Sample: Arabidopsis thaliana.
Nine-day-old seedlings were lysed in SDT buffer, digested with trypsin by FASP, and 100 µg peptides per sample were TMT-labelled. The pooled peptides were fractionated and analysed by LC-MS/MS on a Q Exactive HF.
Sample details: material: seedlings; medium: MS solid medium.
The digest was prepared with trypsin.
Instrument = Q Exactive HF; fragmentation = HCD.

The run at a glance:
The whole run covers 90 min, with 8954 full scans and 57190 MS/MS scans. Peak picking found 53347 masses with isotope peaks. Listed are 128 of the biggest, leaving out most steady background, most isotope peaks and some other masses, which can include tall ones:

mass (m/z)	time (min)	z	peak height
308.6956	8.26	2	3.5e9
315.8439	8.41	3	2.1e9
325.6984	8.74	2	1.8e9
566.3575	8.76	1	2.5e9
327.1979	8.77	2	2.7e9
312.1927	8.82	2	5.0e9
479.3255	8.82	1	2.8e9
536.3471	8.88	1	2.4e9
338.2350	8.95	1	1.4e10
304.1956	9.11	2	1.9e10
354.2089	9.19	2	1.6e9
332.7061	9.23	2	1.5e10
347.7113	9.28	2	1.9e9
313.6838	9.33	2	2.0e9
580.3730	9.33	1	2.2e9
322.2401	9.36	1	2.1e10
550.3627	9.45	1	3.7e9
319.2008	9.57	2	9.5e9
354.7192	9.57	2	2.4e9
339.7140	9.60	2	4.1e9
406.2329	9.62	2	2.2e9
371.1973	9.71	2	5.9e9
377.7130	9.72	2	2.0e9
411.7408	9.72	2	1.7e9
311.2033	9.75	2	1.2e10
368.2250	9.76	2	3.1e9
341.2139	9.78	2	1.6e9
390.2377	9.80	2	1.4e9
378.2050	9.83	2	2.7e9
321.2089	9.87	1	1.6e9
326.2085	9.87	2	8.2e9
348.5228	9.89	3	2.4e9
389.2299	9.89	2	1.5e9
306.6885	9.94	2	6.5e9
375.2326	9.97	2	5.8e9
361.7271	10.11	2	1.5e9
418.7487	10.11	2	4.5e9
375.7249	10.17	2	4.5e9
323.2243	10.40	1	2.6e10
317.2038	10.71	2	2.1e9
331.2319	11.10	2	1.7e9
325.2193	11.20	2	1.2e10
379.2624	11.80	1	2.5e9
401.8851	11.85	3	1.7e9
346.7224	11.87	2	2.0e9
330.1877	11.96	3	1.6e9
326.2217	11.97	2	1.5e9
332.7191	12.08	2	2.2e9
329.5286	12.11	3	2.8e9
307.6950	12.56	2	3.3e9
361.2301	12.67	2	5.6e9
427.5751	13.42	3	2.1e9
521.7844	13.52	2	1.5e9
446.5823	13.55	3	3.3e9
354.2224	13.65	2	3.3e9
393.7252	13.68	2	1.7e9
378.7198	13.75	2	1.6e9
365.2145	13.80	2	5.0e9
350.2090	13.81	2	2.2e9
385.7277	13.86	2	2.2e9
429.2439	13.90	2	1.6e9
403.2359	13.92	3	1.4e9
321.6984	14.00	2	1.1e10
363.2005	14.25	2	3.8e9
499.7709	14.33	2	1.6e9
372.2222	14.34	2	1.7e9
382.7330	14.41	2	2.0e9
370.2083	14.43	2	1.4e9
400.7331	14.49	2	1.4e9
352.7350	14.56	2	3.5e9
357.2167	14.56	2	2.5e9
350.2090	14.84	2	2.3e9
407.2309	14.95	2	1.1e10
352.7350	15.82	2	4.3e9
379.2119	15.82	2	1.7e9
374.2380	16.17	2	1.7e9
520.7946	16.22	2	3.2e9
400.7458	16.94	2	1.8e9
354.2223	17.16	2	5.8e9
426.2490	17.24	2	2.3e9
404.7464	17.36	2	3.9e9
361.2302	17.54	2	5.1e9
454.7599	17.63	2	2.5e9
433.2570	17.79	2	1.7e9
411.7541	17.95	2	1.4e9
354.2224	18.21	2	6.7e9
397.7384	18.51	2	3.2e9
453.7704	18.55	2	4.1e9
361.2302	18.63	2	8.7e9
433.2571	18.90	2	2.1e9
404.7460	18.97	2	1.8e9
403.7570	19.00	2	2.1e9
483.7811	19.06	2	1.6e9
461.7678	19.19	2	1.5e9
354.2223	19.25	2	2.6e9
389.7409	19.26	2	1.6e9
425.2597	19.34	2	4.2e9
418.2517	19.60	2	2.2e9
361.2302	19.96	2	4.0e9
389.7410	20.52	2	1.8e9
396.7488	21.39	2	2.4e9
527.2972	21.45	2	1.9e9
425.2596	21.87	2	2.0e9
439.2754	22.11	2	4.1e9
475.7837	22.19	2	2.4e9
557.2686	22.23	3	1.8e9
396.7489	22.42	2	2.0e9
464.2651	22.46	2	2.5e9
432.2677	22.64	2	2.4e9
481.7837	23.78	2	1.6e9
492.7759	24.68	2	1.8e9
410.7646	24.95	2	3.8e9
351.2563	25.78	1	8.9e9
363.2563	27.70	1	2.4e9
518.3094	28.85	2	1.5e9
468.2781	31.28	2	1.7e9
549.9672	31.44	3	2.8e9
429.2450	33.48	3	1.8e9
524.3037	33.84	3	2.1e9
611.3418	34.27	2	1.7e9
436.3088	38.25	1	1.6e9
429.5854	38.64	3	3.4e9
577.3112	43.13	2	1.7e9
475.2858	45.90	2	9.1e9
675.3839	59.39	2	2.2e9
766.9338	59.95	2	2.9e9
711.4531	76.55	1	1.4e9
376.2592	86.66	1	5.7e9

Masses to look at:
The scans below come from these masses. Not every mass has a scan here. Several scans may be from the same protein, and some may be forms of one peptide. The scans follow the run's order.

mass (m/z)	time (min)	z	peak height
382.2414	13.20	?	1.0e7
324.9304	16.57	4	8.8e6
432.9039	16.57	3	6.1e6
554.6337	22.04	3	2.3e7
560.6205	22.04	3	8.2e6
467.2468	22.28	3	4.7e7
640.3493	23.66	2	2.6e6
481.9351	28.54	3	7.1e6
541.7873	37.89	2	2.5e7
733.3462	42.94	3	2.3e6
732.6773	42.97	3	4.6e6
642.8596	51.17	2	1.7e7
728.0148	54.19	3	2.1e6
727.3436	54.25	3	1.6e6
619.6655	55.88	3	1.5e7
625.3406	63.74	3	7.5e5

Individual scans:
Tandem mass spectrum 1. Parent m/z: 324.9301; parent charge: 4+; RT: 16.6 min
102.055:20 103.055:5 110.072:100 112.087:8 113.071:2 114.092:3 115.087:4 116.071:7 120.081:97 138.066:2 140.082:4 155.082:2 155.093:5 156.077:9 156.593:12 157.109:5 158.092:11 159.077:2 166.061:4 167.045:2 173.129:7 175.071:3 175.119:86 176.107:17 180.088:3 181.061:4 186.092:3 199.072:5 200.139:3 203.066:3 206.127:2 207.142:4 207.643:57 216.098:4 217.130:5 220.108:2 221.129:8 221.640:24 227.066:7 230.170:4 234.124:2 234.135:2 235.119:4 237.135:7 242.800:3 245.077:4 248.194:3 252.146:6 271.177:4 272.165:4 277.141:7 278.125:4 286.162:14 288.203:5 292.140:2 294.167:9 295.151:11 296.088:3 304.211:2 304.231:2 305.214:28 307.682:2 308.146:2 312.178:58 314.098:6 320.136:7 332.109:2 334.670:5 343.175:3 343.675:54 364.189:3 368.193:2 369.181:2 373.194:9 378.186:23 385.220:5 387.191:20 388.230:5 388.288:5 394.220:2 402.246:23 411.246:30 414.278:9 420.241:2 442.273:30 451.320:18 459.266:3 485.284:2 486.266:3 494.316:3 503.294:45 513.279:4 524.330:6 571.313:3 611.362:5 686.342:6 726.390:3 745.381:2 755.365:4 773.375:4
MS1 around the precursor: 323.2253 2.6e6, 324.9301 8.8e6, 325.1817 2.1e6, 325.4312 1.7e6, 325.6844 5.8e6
Ions assigned:
102.055 immonium E
110.072 immonium H
112.087 immonium R-NH3
156.593 y2++
157.109 y1-H2O
158.092 y1-NH3
175.071 internal DS-CO
175.119 y1
203.066 internal DS
206.127 y3++
221.640 b1++
227.066 internal ED-H2O
237.135 internal VH
242.800 y6+++
245.077 internal ED
286.162 b2++
294.167 y2-H2O
295.151 y2-NH3
305.214 cleaved tag
312.178 y2
314.098 internal EDS-H2O
332.109 internal EDS
334.670 b3-H2O++
343.675 b3++
378.186 b4-H2O++
387.191 b4++
394.220 y3-NH3
411.246 y3
414.278 a1
442.273 b1
524.330 y4
571.313 b2
611.362 y5
686.342 b3
726.390 y6
745.381 a4
755.365 b4-H2O
773.375 b4
Peptide call: (+304.21)-HEDSLVHR (99%)
Protein: N-terminal acetyltransferase A complex auxiliary subunit NAA15 (NAA15, Q8VZM1)

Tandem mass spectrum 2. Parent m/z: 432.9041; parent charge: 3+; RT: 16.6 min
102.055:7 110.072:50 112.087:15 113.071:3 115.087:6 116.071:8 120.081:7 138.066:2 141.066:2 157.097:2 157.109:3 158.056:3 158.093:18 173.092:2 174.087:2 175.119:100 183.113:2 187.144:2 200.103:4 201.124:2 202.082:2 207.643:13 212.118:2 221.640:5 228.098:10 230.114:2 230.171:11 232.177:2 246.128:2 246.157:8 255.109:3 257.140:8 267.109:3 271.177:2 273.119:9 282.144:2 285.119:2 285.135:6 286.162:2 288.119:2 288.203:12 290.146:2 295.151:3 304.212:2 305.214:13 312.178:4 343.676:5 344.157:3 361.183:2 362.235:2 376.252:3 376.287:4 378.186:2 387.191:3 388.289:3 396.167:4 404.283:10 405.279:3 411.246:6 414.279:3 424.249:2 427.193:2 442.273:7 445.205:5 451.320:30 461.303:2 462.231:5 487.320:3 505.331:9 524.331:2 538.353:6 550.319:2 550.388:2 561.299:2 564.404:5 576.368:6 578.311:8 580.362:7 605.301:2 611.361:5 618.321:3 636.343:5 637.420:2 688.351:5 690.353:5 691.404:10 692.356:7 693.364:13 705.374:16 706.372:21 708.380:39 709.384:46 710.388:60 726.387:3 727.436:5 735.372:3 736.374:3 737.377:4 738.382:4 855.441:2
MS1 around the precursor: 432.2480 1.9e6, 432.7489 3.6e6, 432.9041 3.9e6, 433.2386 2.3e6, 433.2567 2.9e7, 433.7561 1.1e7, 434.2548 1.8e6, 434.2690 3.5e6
The same neutral mass as scan 1, in a different charge state and at about the same time. The peaks in common include scan 1's b3++, b4++, y1, y2, y3, y4, y5 and y6.
Ions assigned:
102.055 immonium E
110.072 immonium H
112.087 immonium R-NH3
157.109 y1-H2O
158.093 y1-NH3
175.119 y1
221.640 b1++
286.162 b2++
295.151 y2-NH3
305.214 cleaved tag
312.178 y2
343.676 b3++
378.186 b4-H2O++
387.191 b4++
411.246 y3
414.279 a1
442.273 b1
524.331 y4
611.361 y5
708.380 y6-H2O
726.387 y6
Peptide call: (+304.21)-HEDSLVHR (99%)
Protein: N-terminal acetyltransferase A complex auxiliary subunit NAA15 (NAA15, Q8VZM1)

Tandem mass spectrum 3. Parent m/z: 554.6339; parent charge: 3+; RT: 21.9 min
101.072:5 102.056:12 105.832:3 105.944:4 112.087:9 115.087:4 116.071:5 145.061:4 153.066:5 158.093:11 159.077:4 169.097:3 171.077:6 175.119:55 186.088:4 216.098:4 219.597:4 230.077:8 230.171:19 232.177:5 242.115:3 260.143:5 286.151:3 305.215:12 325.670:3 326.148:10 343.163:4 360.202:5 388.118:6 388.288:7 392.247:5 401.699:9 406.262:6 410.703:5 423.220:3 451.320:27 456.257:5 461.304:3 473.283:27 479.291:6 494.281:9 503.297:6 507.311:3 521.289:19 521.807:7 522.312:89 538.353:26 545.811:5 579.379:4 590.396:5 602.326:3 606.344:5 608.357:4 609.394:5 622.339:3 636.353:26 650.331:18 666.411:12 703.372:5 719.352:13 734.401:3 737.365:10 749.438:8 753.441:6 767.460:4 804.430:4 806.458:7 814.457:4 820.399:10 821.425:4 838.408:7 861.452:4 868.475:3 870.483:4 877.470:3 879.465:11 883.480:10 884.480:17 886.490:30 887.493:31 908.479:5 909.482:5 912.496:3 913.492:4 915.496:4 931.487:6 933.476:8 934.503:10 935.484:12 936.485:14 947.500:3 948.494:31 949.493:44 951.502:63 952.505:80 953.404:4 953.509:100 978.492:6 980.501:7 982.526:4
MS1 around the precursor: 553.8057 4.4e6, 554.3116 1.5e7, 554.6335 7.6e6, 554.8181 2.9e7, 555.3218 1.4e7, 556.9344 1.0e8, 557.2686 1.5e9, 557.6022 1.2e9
Ions assigned:
102.056 immonium E
305.215 cleaved tag
392.247 b1
451.320 y1
521.289 b2
538.353 y2
609.394 y3
622.339 a3
650.331 b3
666.411 y4
719.352 b4-H2O
737.365 b4
753.441 y5
820.399 b5-H2O
838.408 b5
Peptide call: (+304.21)-SEESTASGASK(+304.21) (90%)
Protein: N-terminal acetyltransferase A complex auxiliary subunit NAA15 (NAA15, Q8VZM1)

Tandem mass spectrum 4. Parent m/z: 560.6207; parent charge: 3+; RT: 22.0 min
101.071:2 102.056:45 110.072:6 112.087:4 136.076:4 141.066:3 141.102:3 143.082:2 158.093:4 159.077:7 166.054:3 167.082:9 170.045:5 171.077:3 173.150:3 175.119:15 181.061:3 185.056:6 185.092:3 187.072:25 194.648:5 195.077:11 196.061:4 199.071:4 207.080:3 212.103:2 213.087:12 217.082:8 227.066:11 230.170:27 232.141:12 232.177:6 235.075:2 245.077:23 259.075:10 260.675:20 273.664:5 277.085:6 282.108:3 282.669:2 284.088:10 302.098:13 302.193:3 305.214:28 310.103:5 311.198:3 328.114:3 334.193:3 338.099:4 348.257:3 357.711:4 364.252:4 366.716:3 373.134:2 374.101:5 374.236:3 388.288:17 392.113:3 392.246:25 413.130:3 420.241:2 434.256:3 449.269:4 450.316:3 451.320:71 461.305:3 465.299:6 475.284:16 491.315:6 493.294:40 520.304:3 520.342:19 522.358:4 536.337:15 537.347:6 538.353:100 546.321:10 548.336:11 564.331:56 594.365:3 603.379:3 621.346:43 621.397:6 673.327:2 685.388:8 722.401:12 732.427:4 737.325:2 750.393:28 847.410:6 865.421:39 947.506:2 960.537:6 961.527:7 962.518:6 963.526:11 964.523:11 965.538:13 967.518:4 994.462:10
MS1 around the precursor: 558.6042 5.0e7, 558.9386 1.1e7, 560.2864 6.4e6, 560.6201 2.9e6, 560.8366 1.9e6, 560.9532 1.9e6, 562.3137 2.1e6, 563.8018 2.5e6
Ions assigned:
102.056 immonium E
159.077 internal GE-CO
187.072 internal GE
207.080 internal M(+15.99)S-CO
217.082 internal ED-CO
227.066 internal ED-H2O
235.075 internal M(+15.99)S
245.077 internal ED
259.075 internal EM(+15.99)-H2O
260.675 y2-H2O++
277.085 internal EM(+15.99)
284.088 internal GED-H2O
302.098 internal GED
305.214 cleaved tag
334.193 y3-H2O++
364.252 a1
373.134 internal AGED
374.101 internal DEM(+15.99)-H2O
392.113 internal DEM(+15.99)
392.246 b1
451.320 y1
465.299 a2
475.284 b2-H2O
493.294 b2
520.342 y2-H2O
536.337 a3
538.353 y2
546.321 b3-H2O
564.331 b3
621.346 b4
685.388 y3
722.401 a5
750.393 b5
847.410 b6-H2O
865.421 b6
994.462 b7
Peptide call: (+304.21)-STAGEDEM(+15.99)SK(+304.21) with an M+1 precursor (99%)
Protein: N-terminal acetyltransferase A complex auxiliary subunit NAA15 (NAA15, Q8VZM1)

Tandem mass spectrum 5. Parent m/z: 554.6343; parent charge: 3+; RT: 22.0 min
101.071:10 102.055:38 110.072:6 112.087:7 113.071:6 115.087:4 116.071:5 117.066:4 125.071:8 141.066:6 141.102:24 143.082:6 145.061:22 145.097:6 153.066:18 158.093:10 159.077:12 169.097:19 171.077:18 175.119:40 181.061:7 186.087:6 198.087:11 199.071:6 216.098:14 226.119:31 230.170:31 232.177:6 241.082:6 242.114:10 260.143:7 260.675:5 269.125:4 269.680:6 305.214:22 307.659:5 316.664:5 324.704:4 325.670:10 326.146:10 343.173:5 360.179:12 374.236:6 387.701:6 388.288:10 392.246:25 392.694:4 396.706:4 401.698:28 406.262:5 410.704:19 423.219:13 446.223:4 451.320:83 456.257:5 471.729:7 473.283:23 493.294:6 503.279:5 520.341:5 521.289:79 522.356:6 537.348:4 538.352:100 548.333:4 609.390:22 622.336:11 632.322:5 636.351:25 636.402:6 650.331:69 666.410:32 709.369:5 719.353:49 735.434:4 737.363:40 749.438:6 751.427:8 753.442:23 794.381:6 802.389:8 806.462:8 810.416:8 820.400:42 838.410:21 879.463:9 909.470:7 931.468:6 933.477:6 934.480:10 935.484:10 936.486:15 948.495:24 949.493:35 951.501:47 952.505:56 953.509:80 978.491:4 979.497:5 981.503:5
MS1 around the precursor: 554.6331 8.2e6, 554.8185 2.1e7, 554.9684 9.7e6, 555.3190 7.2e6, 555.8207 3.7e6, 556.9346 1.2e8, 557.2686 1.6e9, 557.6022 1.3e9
Same precursor as scan 3 and at about the same time. Recurring here: that scan's b3, b4, b5, y1, y2, y3, y4 and y5.
Ions assigned:
102.055 immonium E
198.087 internal ASG-H2O
216.098 internal ASG
260.675 y2-H2O++
269.680 y2++
305.214 cleaved tag
324.704 y4-H2O++
392.246 b1
451.320 y1
493.294 a2
503.279 b2-H2O
520.341 y2-H2O
521.289 b2
538.352 y2
609.390 y3
622.336 a3
632.322 b3-H2O
650.331 b3
666.410 y4
709.369 a4
719.353 b4-H2O
735.434 y5-H2O
737.363 b4
753.442 y5
806.462 y6-H2O
810.416 a5
820.400 b5-H2O
838.410 b5
Peptide call: (+304.21)-SEESTASGASK(+304.21) (99%)
Protein: N-terminal acetyltransferase A complex auxiliary subunit NAA15 (NAA15, Q8VZM1)

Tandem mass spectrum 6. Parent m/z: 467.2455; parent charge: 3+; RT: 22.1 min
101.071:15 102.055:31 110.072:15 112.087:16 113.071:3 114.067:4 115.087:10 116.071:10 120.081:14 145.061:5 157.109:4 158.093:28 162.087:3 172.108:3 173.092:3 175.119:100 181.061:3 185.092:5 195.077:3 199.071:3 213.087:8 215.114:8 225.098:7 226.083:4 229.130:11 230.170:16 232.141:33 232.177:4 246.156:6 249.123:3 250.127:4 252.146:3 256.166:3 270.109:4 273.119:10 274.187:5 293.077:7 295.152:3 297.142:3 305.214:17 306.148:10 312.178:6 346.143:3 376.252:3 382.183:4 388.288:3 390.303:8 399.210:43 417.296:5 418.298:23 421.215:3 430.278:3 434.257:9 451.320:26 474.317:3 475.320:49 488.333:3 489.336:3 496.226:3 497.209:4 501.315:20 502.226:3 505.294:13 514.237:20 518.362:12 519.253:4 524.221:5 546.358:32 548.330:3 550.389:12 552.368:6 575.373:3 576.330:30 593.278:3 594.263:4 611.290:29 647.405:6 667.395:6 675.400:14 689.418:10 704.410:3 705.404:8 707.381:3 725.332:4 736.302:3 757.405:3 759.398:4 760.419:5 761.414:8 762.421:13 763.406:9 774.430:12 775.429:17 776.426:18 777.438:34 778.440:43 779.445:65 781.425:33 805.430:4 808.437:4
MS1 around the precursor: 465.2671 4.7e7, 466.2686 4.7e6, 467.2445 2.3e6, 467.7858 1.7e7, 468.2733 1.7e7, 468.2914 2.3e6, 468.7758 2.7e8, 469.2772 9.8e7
Ions assigned:
102.055 immonium E
110.072 immonium H
112.087 immonium R-NH3
157.109 y1-H2O
158.093 y1-NH3
175.119 y1
295.152 y2-NH3
297.142 y5-H2O++
305.214 cleaved tag
306.148 y5++
312.178 y2
382.183 y3-NH3
390.303 a1
399.210 y3
418.298 b1
475.320 b2
496.226 y4-H2O
497.209 y4-NH3
514.237 y4
518.362 a3
546.358 b3
593.278 y5-H2O
594.263 y5-NH3
611.290 y5
647.405 a4
675.400 b4
725.332 y6
Peptide call: (+304.21)-LGAENPDSHR (99%)
Protein: N-terminal acetyltransferase A complex auxiliary subunit NAA15 (NAA15, Q8VZM1)

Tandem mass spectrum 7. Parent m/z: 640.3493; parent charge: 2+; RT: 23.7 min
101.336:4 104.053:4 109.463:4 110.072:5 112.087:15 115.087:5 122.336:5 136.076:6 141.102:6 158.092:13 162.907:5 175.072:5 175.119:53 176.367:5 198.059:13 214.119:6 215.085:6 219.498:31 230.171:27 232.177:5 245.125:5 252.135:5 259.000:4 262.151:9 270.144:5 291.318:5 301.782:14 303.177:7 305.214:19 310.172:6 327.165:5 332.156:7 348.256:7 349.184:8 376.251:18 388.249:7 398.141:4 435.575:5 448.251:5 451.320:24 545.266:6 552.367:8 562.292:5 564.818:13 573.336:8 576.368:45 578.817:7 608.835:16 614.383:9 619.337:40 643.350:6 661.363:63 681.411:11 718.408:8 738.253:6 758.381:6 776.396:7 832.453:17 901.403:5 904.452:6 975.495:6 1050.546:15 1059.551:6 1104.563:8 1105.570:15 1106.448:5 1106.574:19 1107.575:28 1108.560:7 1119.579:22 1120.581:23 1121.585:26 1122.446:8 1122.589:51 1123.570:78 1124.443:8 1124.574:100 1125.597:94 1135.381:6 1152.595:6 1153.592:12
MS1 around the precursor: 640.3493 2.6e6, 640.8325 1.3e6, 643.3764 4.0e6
Ions assigned:
112.087 immonium R-NH3
158.092 y1-NH3
175.119 y1
245.125 y2-NH3
262.151 y2
305.214 cleaved tag
332.156 y3-NH3
348.256 a1
349.184 y3
376.251 b1
448.251 y4
545.266 y5-NH3
562.292 y5
619.337 b3
643.350 y6-H2O
661.363 y6
718.408 b4
758.381 y7-H2O
776.396 y7
832.453 b5
904.452 y8
1105.570 b8
1106.574 b8 M+1
Peptide call: (+304.21)-AQDVNVSSR (99%)
Protein: Cytochrome P450 705A5 (CYP705A5, Q9FI39)

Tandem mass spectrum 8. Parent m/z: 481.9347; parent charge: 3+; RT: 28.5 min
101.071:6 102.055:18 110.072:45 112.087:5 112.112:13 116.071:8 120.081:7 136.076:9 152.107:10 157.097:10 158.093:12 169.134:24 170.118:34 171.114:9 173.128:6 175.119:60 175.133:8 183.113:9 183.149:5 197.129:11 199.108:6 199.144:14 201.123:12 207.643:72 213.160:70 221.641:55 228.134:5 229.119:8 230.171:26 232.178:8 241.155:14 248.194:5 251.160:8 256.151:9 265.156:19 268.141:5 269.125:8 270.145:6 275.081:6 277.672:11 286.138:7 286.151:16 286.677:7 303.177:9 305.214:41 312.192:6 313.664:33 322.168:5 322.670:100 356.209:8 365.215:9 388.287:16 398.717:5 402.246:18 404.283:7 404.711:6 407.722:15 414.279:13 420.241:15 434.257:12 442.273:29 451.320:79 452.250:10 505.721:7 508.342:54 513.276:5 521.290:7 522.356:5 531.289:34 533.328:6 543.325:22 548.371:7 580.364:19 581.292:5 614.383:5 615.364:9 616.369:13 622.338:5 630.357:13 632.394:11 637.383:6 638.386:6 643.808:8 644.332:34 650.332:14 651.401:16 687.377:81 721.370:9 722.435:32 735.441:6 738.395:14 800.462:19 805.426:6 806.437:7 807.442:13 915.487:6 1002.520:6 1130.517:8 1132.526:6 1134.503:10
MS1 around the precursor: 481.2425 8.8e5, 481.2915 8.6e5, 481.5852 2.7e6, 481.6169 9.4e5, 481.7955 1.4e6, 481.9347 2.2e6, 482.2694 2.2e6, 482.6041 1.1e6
Ions assigned:
101.071 immonium Q
102.055 immonium E
110.072 immonium H
112.087 immonium R-NH3
158.093 y1-NH3
175.119 y1
221.641 b1++
256.151 b2-H2O++
265.156 b2++
286.138 internal DIG
286.151 y2-NH3
303.177 y2
305.214 cleaved tag
313.664 b3-H2O++
322.670 b3++
398.717 b5-H2O++
402.246 y3
407.722 b5++
414.279 a1
442.273 b1
513.276 y4-H2O
531.289 y4
630.357 y5
644.332 b3
687.377 y6
800.462 y7
915.487 y8
1002.520 y9
Peptide call: (+304.21)-HSDIGVEVQR (99%)
Protein: Protein IQ-DOMAIN 30 (IQD30, Q501D2)

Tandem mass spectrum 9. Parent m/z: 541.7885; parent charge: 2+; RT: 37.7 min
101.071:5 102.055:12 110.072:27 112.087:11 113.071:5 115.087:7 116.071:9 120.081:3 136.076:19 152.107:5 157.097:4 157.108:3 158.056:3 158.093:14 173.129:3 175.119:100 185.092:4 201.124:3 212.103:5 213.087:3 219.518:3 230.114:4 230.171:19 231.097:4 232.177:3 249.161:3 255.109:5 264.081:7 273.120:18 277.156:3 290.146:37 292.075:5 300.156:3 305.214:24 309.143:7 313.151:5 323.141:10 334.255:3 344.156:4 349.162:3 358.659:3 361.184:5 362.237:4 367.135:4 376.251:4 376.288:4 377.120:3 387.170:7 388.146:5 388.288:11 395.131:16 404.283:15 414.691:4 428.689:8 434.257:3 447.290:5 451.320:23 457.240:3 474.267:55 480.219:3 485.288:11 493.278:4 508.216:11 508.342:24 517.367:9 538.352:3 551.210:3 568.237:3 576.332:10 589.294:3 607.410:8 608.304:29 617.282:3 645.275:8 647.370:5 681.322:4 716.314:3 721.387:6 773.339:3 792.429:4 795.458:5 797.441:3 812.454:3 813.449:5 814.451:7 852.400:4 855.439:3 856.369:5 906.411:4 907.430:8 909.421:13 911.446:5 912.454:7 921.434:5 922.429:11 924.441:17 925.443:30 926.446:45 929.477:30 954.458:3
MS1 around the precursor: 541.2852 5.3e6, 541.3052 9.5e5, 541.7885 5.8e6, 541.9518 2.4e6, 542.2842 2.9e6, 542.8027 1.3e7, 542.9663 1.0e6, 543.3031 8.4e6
Ions assigned:
112.087 immonium R-NH3
157.108 y1-H2O
158.093 y1-NH3
175.119 y1
273.120 y2-NH3
290.146 y2
300.156 internal DLA
305.214 cleaved tag
344.156 y3-NH3
361.184 y3
362.237 b1
457.240 y4-NH3
474.267 y4
493.278 b2
589.294 y5
608.304 b3
721.387 b4
792.429 b5
Peptide call: (+304.21)-GMDLADR with an M+1 precursor (99%)
Protein: N-terminal acetyltransferase A complex auxiliary subunit NAA15 (NAA15, Q8VZM1)

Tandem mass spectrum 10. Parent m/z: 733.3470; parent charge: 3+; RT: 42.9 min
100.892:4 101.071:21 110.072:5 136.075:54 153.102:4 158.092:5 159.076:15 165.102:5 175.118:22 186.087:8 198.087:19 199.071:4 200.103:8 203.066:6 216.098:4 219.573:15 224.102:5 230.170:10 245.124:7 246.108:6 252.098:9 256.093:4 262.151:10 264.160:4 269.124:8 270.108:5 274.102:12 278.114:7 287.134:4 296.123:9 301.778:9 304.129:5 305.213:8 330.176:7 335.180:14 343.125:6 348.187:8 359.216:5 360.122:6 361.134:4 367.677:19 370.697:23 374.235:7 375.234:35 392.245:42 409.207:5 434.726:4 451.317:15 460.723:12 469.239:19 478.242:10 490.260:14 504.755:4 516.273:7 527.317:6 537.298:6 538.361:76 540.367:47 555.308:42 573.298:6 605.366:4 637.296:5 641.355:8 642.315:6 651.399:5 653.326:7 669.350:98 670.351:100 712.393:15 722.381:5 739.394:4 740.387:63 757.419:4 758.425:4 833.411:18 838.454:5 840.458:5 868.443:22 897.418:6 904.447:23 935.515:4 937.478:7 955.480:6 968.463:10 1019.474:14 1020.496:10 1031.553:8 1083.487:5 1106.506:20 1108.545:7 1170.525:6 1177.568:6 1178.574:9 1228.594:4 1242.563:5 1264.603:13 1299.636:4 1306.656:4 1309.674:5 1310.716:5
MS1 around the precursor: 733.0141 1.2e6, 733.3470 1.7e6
Ions assigned:
101.071 immonium Q
136.075 immonium Y
158.092 y1-NH3
175.118 y1
245.124 y2-NH3
246.108 internal SAS
256.093 internal ASD-H2O
262.151 y2
269.124 internal AQS-H2O
274.102 internal ASD
287.134 internal AQS
305.213 cleaved tag
360.122 internal PM(+15.99)D
361.134 internal SASD
367.677 y6++
375.234 y3
392.245 b1
490.260 y4
527.317 a2
537.298 b2-H2O
555.308 b2
573.298 y5-CH4SO
637.296 y5
641.355 a3
669.350 b3
670.351 y6-CH4SO
712.393 a4
722.381 b4-H2O
740.387 b4
833.411 y7-CH4SO
868.443 b5
897.418 y7
904.447 y8-CH4SO
937.478 b6-H2O
955.480 b6
1019.474 y9-CH4SO
1106.506 y10-CH4SO
Peptide call: (+304.21)-SYNAQSASDAYPM(+15.99)DISR with an M+2 precursor (99%)
Protein: GDSL esterase/lipase At1g29670 (At1g29670, Q9C7N4)

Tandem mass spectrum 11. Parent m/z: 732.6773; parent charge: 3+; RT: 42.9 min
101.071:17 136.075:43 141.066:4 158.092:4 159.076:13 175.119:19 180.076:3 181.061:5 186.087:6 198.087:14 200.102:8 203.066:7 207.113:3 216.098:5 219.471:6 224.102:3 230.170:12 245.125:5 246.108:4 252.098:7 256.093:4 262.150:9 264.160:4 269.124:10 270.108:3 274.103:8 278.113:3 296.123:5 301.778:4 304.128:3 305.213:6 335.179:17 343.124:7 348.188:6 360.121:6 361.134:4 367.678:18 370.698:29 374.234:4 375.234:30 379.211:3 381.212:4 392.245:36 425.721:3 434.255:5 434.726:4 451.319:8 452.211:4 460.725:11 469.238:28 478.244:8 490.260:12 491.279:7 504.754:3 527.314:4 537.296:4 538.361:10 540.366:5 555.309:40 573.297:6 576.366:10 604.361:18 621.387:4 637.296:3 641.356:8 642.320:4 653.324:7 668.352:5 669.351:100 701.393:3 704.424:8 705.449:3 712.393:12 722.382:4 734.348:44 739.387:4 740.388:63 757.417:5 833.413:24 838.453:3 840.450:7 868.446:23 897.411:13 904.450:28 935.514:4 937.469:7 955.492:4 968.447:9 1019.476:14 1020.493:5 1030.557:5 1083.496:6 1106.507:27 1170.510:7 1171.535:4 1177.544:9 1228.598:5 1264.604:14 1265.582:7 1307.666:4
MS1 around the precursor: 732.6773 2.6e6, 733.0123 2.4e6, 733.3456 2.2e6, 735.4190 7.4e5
Ions assigned:
101.071 immonium Q
136.075 immonium Y
141.066 internal SA-H2O
158.092 y1-NH3
159.076 internal SA
175.119 y1
186.087 internal NA
198.087 internal QS-H2O
200.102 internal AQ
203.066 internal SD
216.098 internal QS
245.125 y2-NH3
246.108 internal SAS
256.093 internal ASD-H2O
262.150 y2
274.103 internal ASD
278.113 internal YN
305.213 cleaved tag
360.121 internal PM(+15.99)D
361.134 internal SASD
367.678 y6++
375.234 y3
392.245 b1
490.260 y4
527.314 a2
537.296 b2-H2O
555.309 b2
573.297 y5-CH4SO
637.296 y5
641.356 a3
669.351 b3
712.393 a4
722.382 b4-H2O
734.348 y6
740.388 b4
833.413 y7-CH4SO
840.450 a5
868.446 b5
897.411 y7
904.450 y8-CH4SO
937.469 b6-H2O
968.447 y8
1019.476 y9-CH4SO
1106.507 y10-CH4SO
1170.510 y10
1177.544 y11-CH4SO
Peptide call: (+304.21)-SYNAQSASDAYPM(+15.99)DISR (99%)
Protein: GDSL esterase/lipase At1g29670 (At1g29670, Q9C7N4)

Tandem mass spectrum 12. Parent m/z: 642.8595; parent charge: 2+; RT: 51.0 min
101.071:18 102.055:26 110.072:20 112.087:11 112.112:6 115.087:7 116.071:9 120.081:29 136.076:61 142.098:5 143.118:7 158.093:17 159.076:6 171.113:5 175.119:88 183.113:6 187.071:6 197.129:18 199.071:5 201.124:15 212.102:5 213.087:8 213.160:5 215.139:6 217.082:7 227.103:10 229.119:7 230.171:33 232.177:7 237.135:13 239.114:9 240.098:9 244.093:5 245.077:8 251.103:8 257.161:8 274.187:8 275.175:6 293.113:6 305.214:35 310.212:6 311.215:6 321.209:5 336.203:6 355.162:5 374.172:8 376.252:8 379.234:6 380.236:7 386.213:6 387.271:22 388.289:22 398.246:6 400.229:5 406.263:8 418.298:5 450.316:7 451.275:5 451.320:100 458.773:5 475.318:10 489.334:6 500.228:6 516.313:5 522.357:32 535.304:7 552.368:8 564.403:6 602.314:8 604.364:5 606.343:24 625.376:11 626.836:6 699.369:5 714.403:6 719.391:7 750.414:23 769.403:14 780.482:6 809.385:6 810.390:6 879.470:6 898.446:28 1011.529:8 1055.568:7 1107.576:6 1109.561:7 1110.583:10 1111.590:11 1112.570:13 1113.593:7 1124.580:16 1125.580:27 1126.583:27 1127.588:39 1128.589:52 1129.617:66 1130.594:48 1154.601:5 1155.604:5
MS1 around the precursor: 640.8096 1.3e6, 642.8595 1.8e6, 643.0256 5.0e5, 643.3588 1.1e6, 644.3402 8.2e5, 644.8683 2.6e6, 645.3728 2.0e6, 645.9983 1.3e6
Ions assigned:
102.055 immonium E
112.087 immonium R-NH3
136.076 immonium Y
158.093 y1-NH3
175.119 y1
257.161 y2-NH3
274.187 y2
305.214 cleaved tag
387.271 y3
406.263 b1
516.313 y4
535.304 b2
606.343 b3
750.414 y6
769.403 b4
898.446 b5
1011.529 b6
Peptide call: (+304.21)-TEAYELVR (99%)
Protein: N-terminal acetyltransferase A complex auxiliary subunit NAA15 (NAA15, Q8VZM1)

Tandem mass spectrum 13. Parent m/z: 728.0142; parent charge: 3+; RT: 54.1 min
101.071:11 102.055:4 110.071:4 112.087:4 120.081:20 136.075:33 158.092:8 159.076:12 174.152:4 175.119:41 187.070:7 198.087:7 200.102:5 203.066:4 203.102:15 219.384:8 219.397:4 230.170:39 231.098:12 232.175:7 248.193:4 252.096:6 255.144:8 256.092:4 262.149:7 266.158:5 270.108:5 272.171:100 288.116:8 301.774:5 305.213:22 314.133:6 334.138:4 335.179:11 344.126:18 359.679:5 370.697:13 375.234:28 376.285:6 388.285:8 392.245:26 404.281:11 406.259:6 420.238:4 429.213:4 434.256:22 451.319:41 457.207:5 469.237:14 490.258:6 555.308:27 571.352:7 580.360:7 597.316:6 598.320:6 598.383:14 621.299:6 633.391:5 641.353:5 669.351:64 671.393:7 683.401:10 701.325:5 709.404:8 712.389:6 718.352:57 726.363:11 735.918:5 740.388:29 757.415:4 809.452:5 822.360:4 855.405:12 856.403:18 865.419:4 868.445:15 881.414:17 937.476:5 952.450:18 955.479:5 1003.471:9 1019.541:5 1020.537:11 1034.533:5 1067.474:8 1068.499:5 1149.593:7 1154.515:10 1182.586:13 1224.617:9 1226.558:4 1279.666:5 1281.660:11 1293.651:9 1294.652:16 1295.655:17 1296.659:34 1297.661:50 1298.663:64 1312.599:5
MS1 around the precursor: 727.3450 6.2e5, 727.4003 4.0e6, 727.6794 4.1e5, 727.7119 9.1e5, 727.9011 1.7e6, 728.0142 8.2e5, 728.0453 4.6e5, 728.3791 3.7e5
Ions assigned:
101.071 immonium Q
112.087 immonium R-NH3
136.075 immonium Y
158.092 y1-NH3
175.119 y1
262.149 y2
305.213 cleaved tag
344.126 internal PMD
359.679 y6++
375.234 y3
392.245 b1
457.207 internal PMDI
490.258 y4
555.308 b2
621.299 y5
641.353 a3
669.351 b3
701.325 y6-NH3
712.389 a4
718.352 y6
740.388 b4
868.445 b5
881.414 y7
937.476 b6-H2O
952.450 y8
955.479 b6
1067.474 y9
1154.515 y10
Peptide call: (+304.21)-SYNAQSASDAYPMDISR with an M+2 precursor (99%)
Protein: GDSL esterase/lipase At1g29670 (At1g29670, Q9C7N4)

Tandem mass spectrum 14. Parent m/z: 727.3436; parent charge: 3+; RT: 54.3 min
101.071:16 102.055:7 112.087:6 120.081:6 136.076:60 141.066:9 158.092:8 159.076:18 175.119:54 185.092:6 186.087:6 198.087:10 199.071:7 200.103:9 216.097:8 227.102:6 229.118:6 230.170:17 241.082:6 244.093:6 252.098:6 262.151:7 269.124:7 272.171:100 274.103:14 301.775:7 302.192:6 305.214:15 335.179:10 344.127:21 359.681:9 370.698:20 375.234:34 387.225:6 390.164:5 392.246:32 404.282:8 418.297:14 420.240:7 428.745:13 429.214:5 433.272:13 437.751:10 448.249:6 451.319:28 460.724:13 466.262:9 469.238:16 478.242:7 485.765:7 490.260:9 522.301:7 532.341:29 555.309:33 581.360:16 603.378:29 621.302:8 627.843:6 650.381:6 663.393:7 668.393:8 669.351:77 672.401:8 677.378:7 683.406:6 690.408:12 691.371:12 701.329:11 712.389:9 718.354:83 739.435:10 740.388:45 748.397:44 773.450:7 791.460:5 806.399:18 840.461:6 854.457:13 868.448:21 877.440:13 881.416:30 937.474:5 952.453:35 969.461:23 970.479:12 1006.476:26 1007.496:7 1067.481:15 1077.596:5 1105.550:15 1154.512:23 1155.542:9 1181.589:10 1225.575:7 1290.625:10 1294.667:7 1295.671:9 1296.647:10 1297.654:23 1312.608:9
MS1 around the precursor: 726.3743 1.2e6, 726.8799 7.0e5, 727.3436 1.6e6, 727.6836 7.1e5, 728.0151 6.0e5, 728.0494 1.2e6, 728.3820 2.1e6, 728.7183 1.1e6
Compared with scan 11, the neutral mass is about 16.00 Da lighter. Shared peaks include scan 11's b2, b3, b4, b5, y1, y2, y3 and y4. Moved by the same mass, divided by the ion's charge: scan 11's y5 to 621.302, y6 to 718.354, y6++ to 359.681, y7 to 881.416, y8 to 952.453.
Ions assigned:
101.071 immonium Q
112.087 immonium R-NH3
136.076 immonium Y
158.092 y1-NH3
175.119 y1
262.151 y2
274.103 internal ASD
305.214 cleaved tag
344.127 internal PMD
359.681 y6++
375.234 y3
392.246 b1
490.260 y4
555.309 b2
621.302 y5
669.351 b3
701.329 y6-NH3
712.389 a4
718.354 y6
740.388 b4
868.448 b5
881.416 y7
937.474 b6-H2O
952.453 y8
1067.481 y9
1154.512 y10
Peptide call: (+304.21)-SYNAQSASDAYPMDISR (99%)
Protein: GDSL esterase/lipase At1g29670 (At1g29670, Q9C7N4)
Probably mixed in: (+304.21)-GAVASTTGGAVEEPEYLAR (3+), giving b2 433.272, y4 522.301, b3 532.341, b4 603.378, b5 690.408, y6 748.397, b6 791.460, y7 877.440, y8 1006.476, y9 1105.550, y12 1290.625

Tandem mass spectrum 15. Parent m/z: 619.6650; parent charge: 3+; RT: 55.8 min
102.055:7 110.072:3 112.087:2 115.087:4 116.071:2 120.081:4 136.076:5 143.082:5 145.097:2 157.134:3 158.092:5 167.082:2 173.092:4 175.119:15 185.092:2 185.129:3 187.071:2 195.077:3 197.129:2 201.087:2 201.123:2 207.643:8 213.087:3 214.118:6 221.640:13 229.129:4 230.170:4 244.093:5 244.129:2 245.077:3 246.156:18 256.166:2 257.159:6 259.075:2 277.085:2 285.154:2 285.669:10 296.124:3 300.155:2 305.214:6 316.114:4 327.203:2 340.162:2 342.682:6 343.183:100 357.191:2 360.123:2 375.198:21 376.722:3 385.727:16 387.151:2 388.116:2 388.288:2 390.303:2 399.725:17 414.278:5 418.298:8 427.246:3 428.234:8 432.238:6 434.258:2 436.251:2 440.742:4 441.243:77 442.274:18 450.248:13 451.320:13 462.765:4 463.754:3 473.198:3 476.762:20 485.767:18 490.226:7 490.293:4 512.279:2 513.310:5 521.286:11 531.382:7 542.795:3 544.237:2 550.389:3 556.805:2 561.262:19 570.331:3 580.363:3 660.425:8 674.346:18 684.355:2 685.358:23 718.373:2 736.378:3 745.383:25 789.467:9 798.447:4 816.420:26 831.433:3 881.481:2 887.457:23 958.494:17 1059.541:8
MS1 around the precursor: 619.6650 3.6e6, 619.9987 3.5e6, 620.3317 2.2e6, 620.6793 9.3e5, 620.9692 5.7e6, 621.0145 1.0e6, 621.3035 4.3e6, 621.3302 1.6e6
Ions assigned:
102.055 immonium E
110.072 immonium H
112.087 immonium R-NH3
115.087 internal AA-CO
143.082 internal AA
145.097 internal TA-CO
157.134 internal AL-CO
158.092 y1-NH3
173.092 internal TA
175.119 y1
185.129 internal AL
187.071 internal AD
201.087 internal EA
214.118 internal AAA
221.640 b1++
229.129 y2-NH3
244.093 internal AGD
244.129 internal TAA
245.077 internal DE
246.156 y2
256.166 internal AAL
257.159 b2++
285.154 internal AAAA
285.669 b3++
300.155 internal LAD
305.214 cleaved tag
316.114 internal ADE
327.203 internal AAAL
343.183 b4++
357.191 y3-H2O
375.198 y3
387.151 internal ADEA
399.725 b5++
414.278 a1
441.243 b6-H2O++
442.274 b1
450.248 b6++
473.198 y4-NH3
476.762 b7-H2O++
485.767 b7++
490.226 y4
512.279 b8-H2O++
513.310 b2
521.286 b8++
544.237 y5-NH3
556.805 b9++
561.262 y5
570.331 b3
674.346 y6
685.358 b4
745.383 y7
798.447 b5
816.420 y8
881.481 b6-H2O
887.457 y9
958.494 y10
1059.541 y11
Peptide call: (+304.21)-HAGDLTAAAALADEAR (99%)
Protein: N-terminal acetyltransferase A complex auxiliary subunit NAA15 (NAA15, Q8VZM1)

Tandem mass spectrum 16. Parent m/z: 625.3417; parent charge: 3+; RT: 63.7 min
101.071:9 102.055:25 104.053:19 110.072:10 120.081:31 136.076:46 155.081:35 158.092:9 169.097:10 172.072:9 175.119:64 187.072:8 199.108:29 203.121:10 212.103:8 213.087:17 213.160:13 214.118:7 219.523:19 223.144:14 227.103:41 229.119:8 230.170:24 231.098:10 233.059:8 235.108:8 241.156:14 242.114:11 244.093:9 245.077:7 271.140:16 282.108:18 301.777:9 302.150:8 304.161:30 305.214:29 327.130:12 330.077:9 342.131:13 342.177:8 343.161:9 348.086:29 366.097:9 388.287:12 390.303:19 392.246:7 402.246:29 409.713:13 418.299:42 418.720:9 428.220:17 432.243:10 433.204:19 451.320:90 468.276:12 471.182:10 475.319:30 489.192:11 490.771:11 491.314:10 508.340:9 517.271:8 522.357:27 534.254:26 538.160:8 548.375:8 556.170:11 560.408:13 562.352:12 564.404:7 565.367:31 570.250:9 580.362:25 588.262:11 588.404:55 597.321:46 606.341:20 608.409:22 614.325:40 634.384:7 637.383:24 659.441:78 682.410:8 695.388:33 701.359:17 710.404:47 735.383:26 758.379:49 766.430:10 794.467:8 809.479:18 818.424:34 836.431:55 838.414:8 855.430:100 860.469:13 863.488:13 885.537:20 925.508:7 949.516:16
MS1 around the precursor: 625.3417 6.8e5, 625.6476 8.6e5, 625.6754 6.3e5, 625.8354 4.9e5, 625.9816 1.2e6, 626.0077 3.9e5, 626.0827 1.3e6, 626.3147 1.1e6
Ions assigned:
102.055 immonium E
104.053 immonium M
305.214 cleaved tag
392.246 b1
451.320 y1
491.314 b2
562.352 y2-H2O
580.362 y2
606.341 b3
695.388 y3
735.383 b4
818.424 b5-H2O
836.431 b5
949.516 b6
Peptide call: (+304.21)-SVDETLMVDEK(+304.21) (99%)
Protein: F-box/kelch-repeat protein At2g44130 (At2g44130, O80582)

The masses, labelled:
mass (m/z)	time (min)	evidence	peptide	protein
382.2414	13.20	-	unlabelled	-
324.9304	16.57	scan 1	(+304.21)-HEDSLVHR	NAA15
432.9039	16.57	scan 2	(+304.21)-HEDSLVHR	NAA15
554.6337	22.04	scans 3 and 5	(+304.21)-SEESTASGASK(+304.21)	NAA15
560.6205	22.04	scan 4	(+304.21)-STAGEDEM(+15.99)SK(+304.21) with an M+1 precursor	NAA15
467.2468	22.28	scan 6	(+304.21)-LGAENPDSHR	NAA15
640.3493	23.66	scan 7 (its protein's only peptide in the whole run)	(+304.21)-AQDVNVSSR	CYP705A5 (rests on one peptide)
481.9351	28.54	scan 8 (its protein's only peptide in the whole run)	(+304.21)-HSDIGVEVQR	IQD30 (rests on one peptide)
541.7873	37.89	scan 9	(+304.21)-GMDLADR with an M+1 precursor	NAA15
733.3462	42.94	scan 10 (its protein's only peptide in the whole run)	(+304.21)-SYNAQSASDAYPM(+15.99)DISR with an M+2 precursor	At1g29670 (rests on one peptide)
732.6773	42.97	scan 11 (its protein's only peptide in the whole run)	(+304.21)-SYNAQSASDAYPM(+15.99)DISR	At1g29670 (rests on one peptide)
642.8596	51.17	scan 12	(+304.21)-TEAYELVR	NAA15
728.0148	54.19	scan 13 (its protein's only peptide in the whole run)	(+304.21)-SYNAQSASDAYPMDISR with an M+2 precursor	At1g29670 (rests on one peptide)
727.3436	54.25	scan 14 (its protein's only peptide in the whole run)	(+304.21)-SYNAQSASDAYPMDISR	At1g29670 (rests on one peptide)
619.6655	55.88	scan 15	(+304.21)-HAGDLTAAAALADEAR	NAA15
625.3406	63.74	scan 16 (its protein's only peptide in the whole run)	(+304.21)-SVDETLMVDEK(+304.21)	At2g44130 (rests on one peptide)

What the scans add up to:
- Scans 1, 2, 3, 4, 5, 6, 9, 12 and 15: 7 peptides of N-terminal acetyltransferase A complex auxiliary subunit NAA15 (NAA15, Q8VZM1). These scans cover residues 60-67, 426-448, 579-588, 615-625, 697-706 and 759-766 of its 897 residues.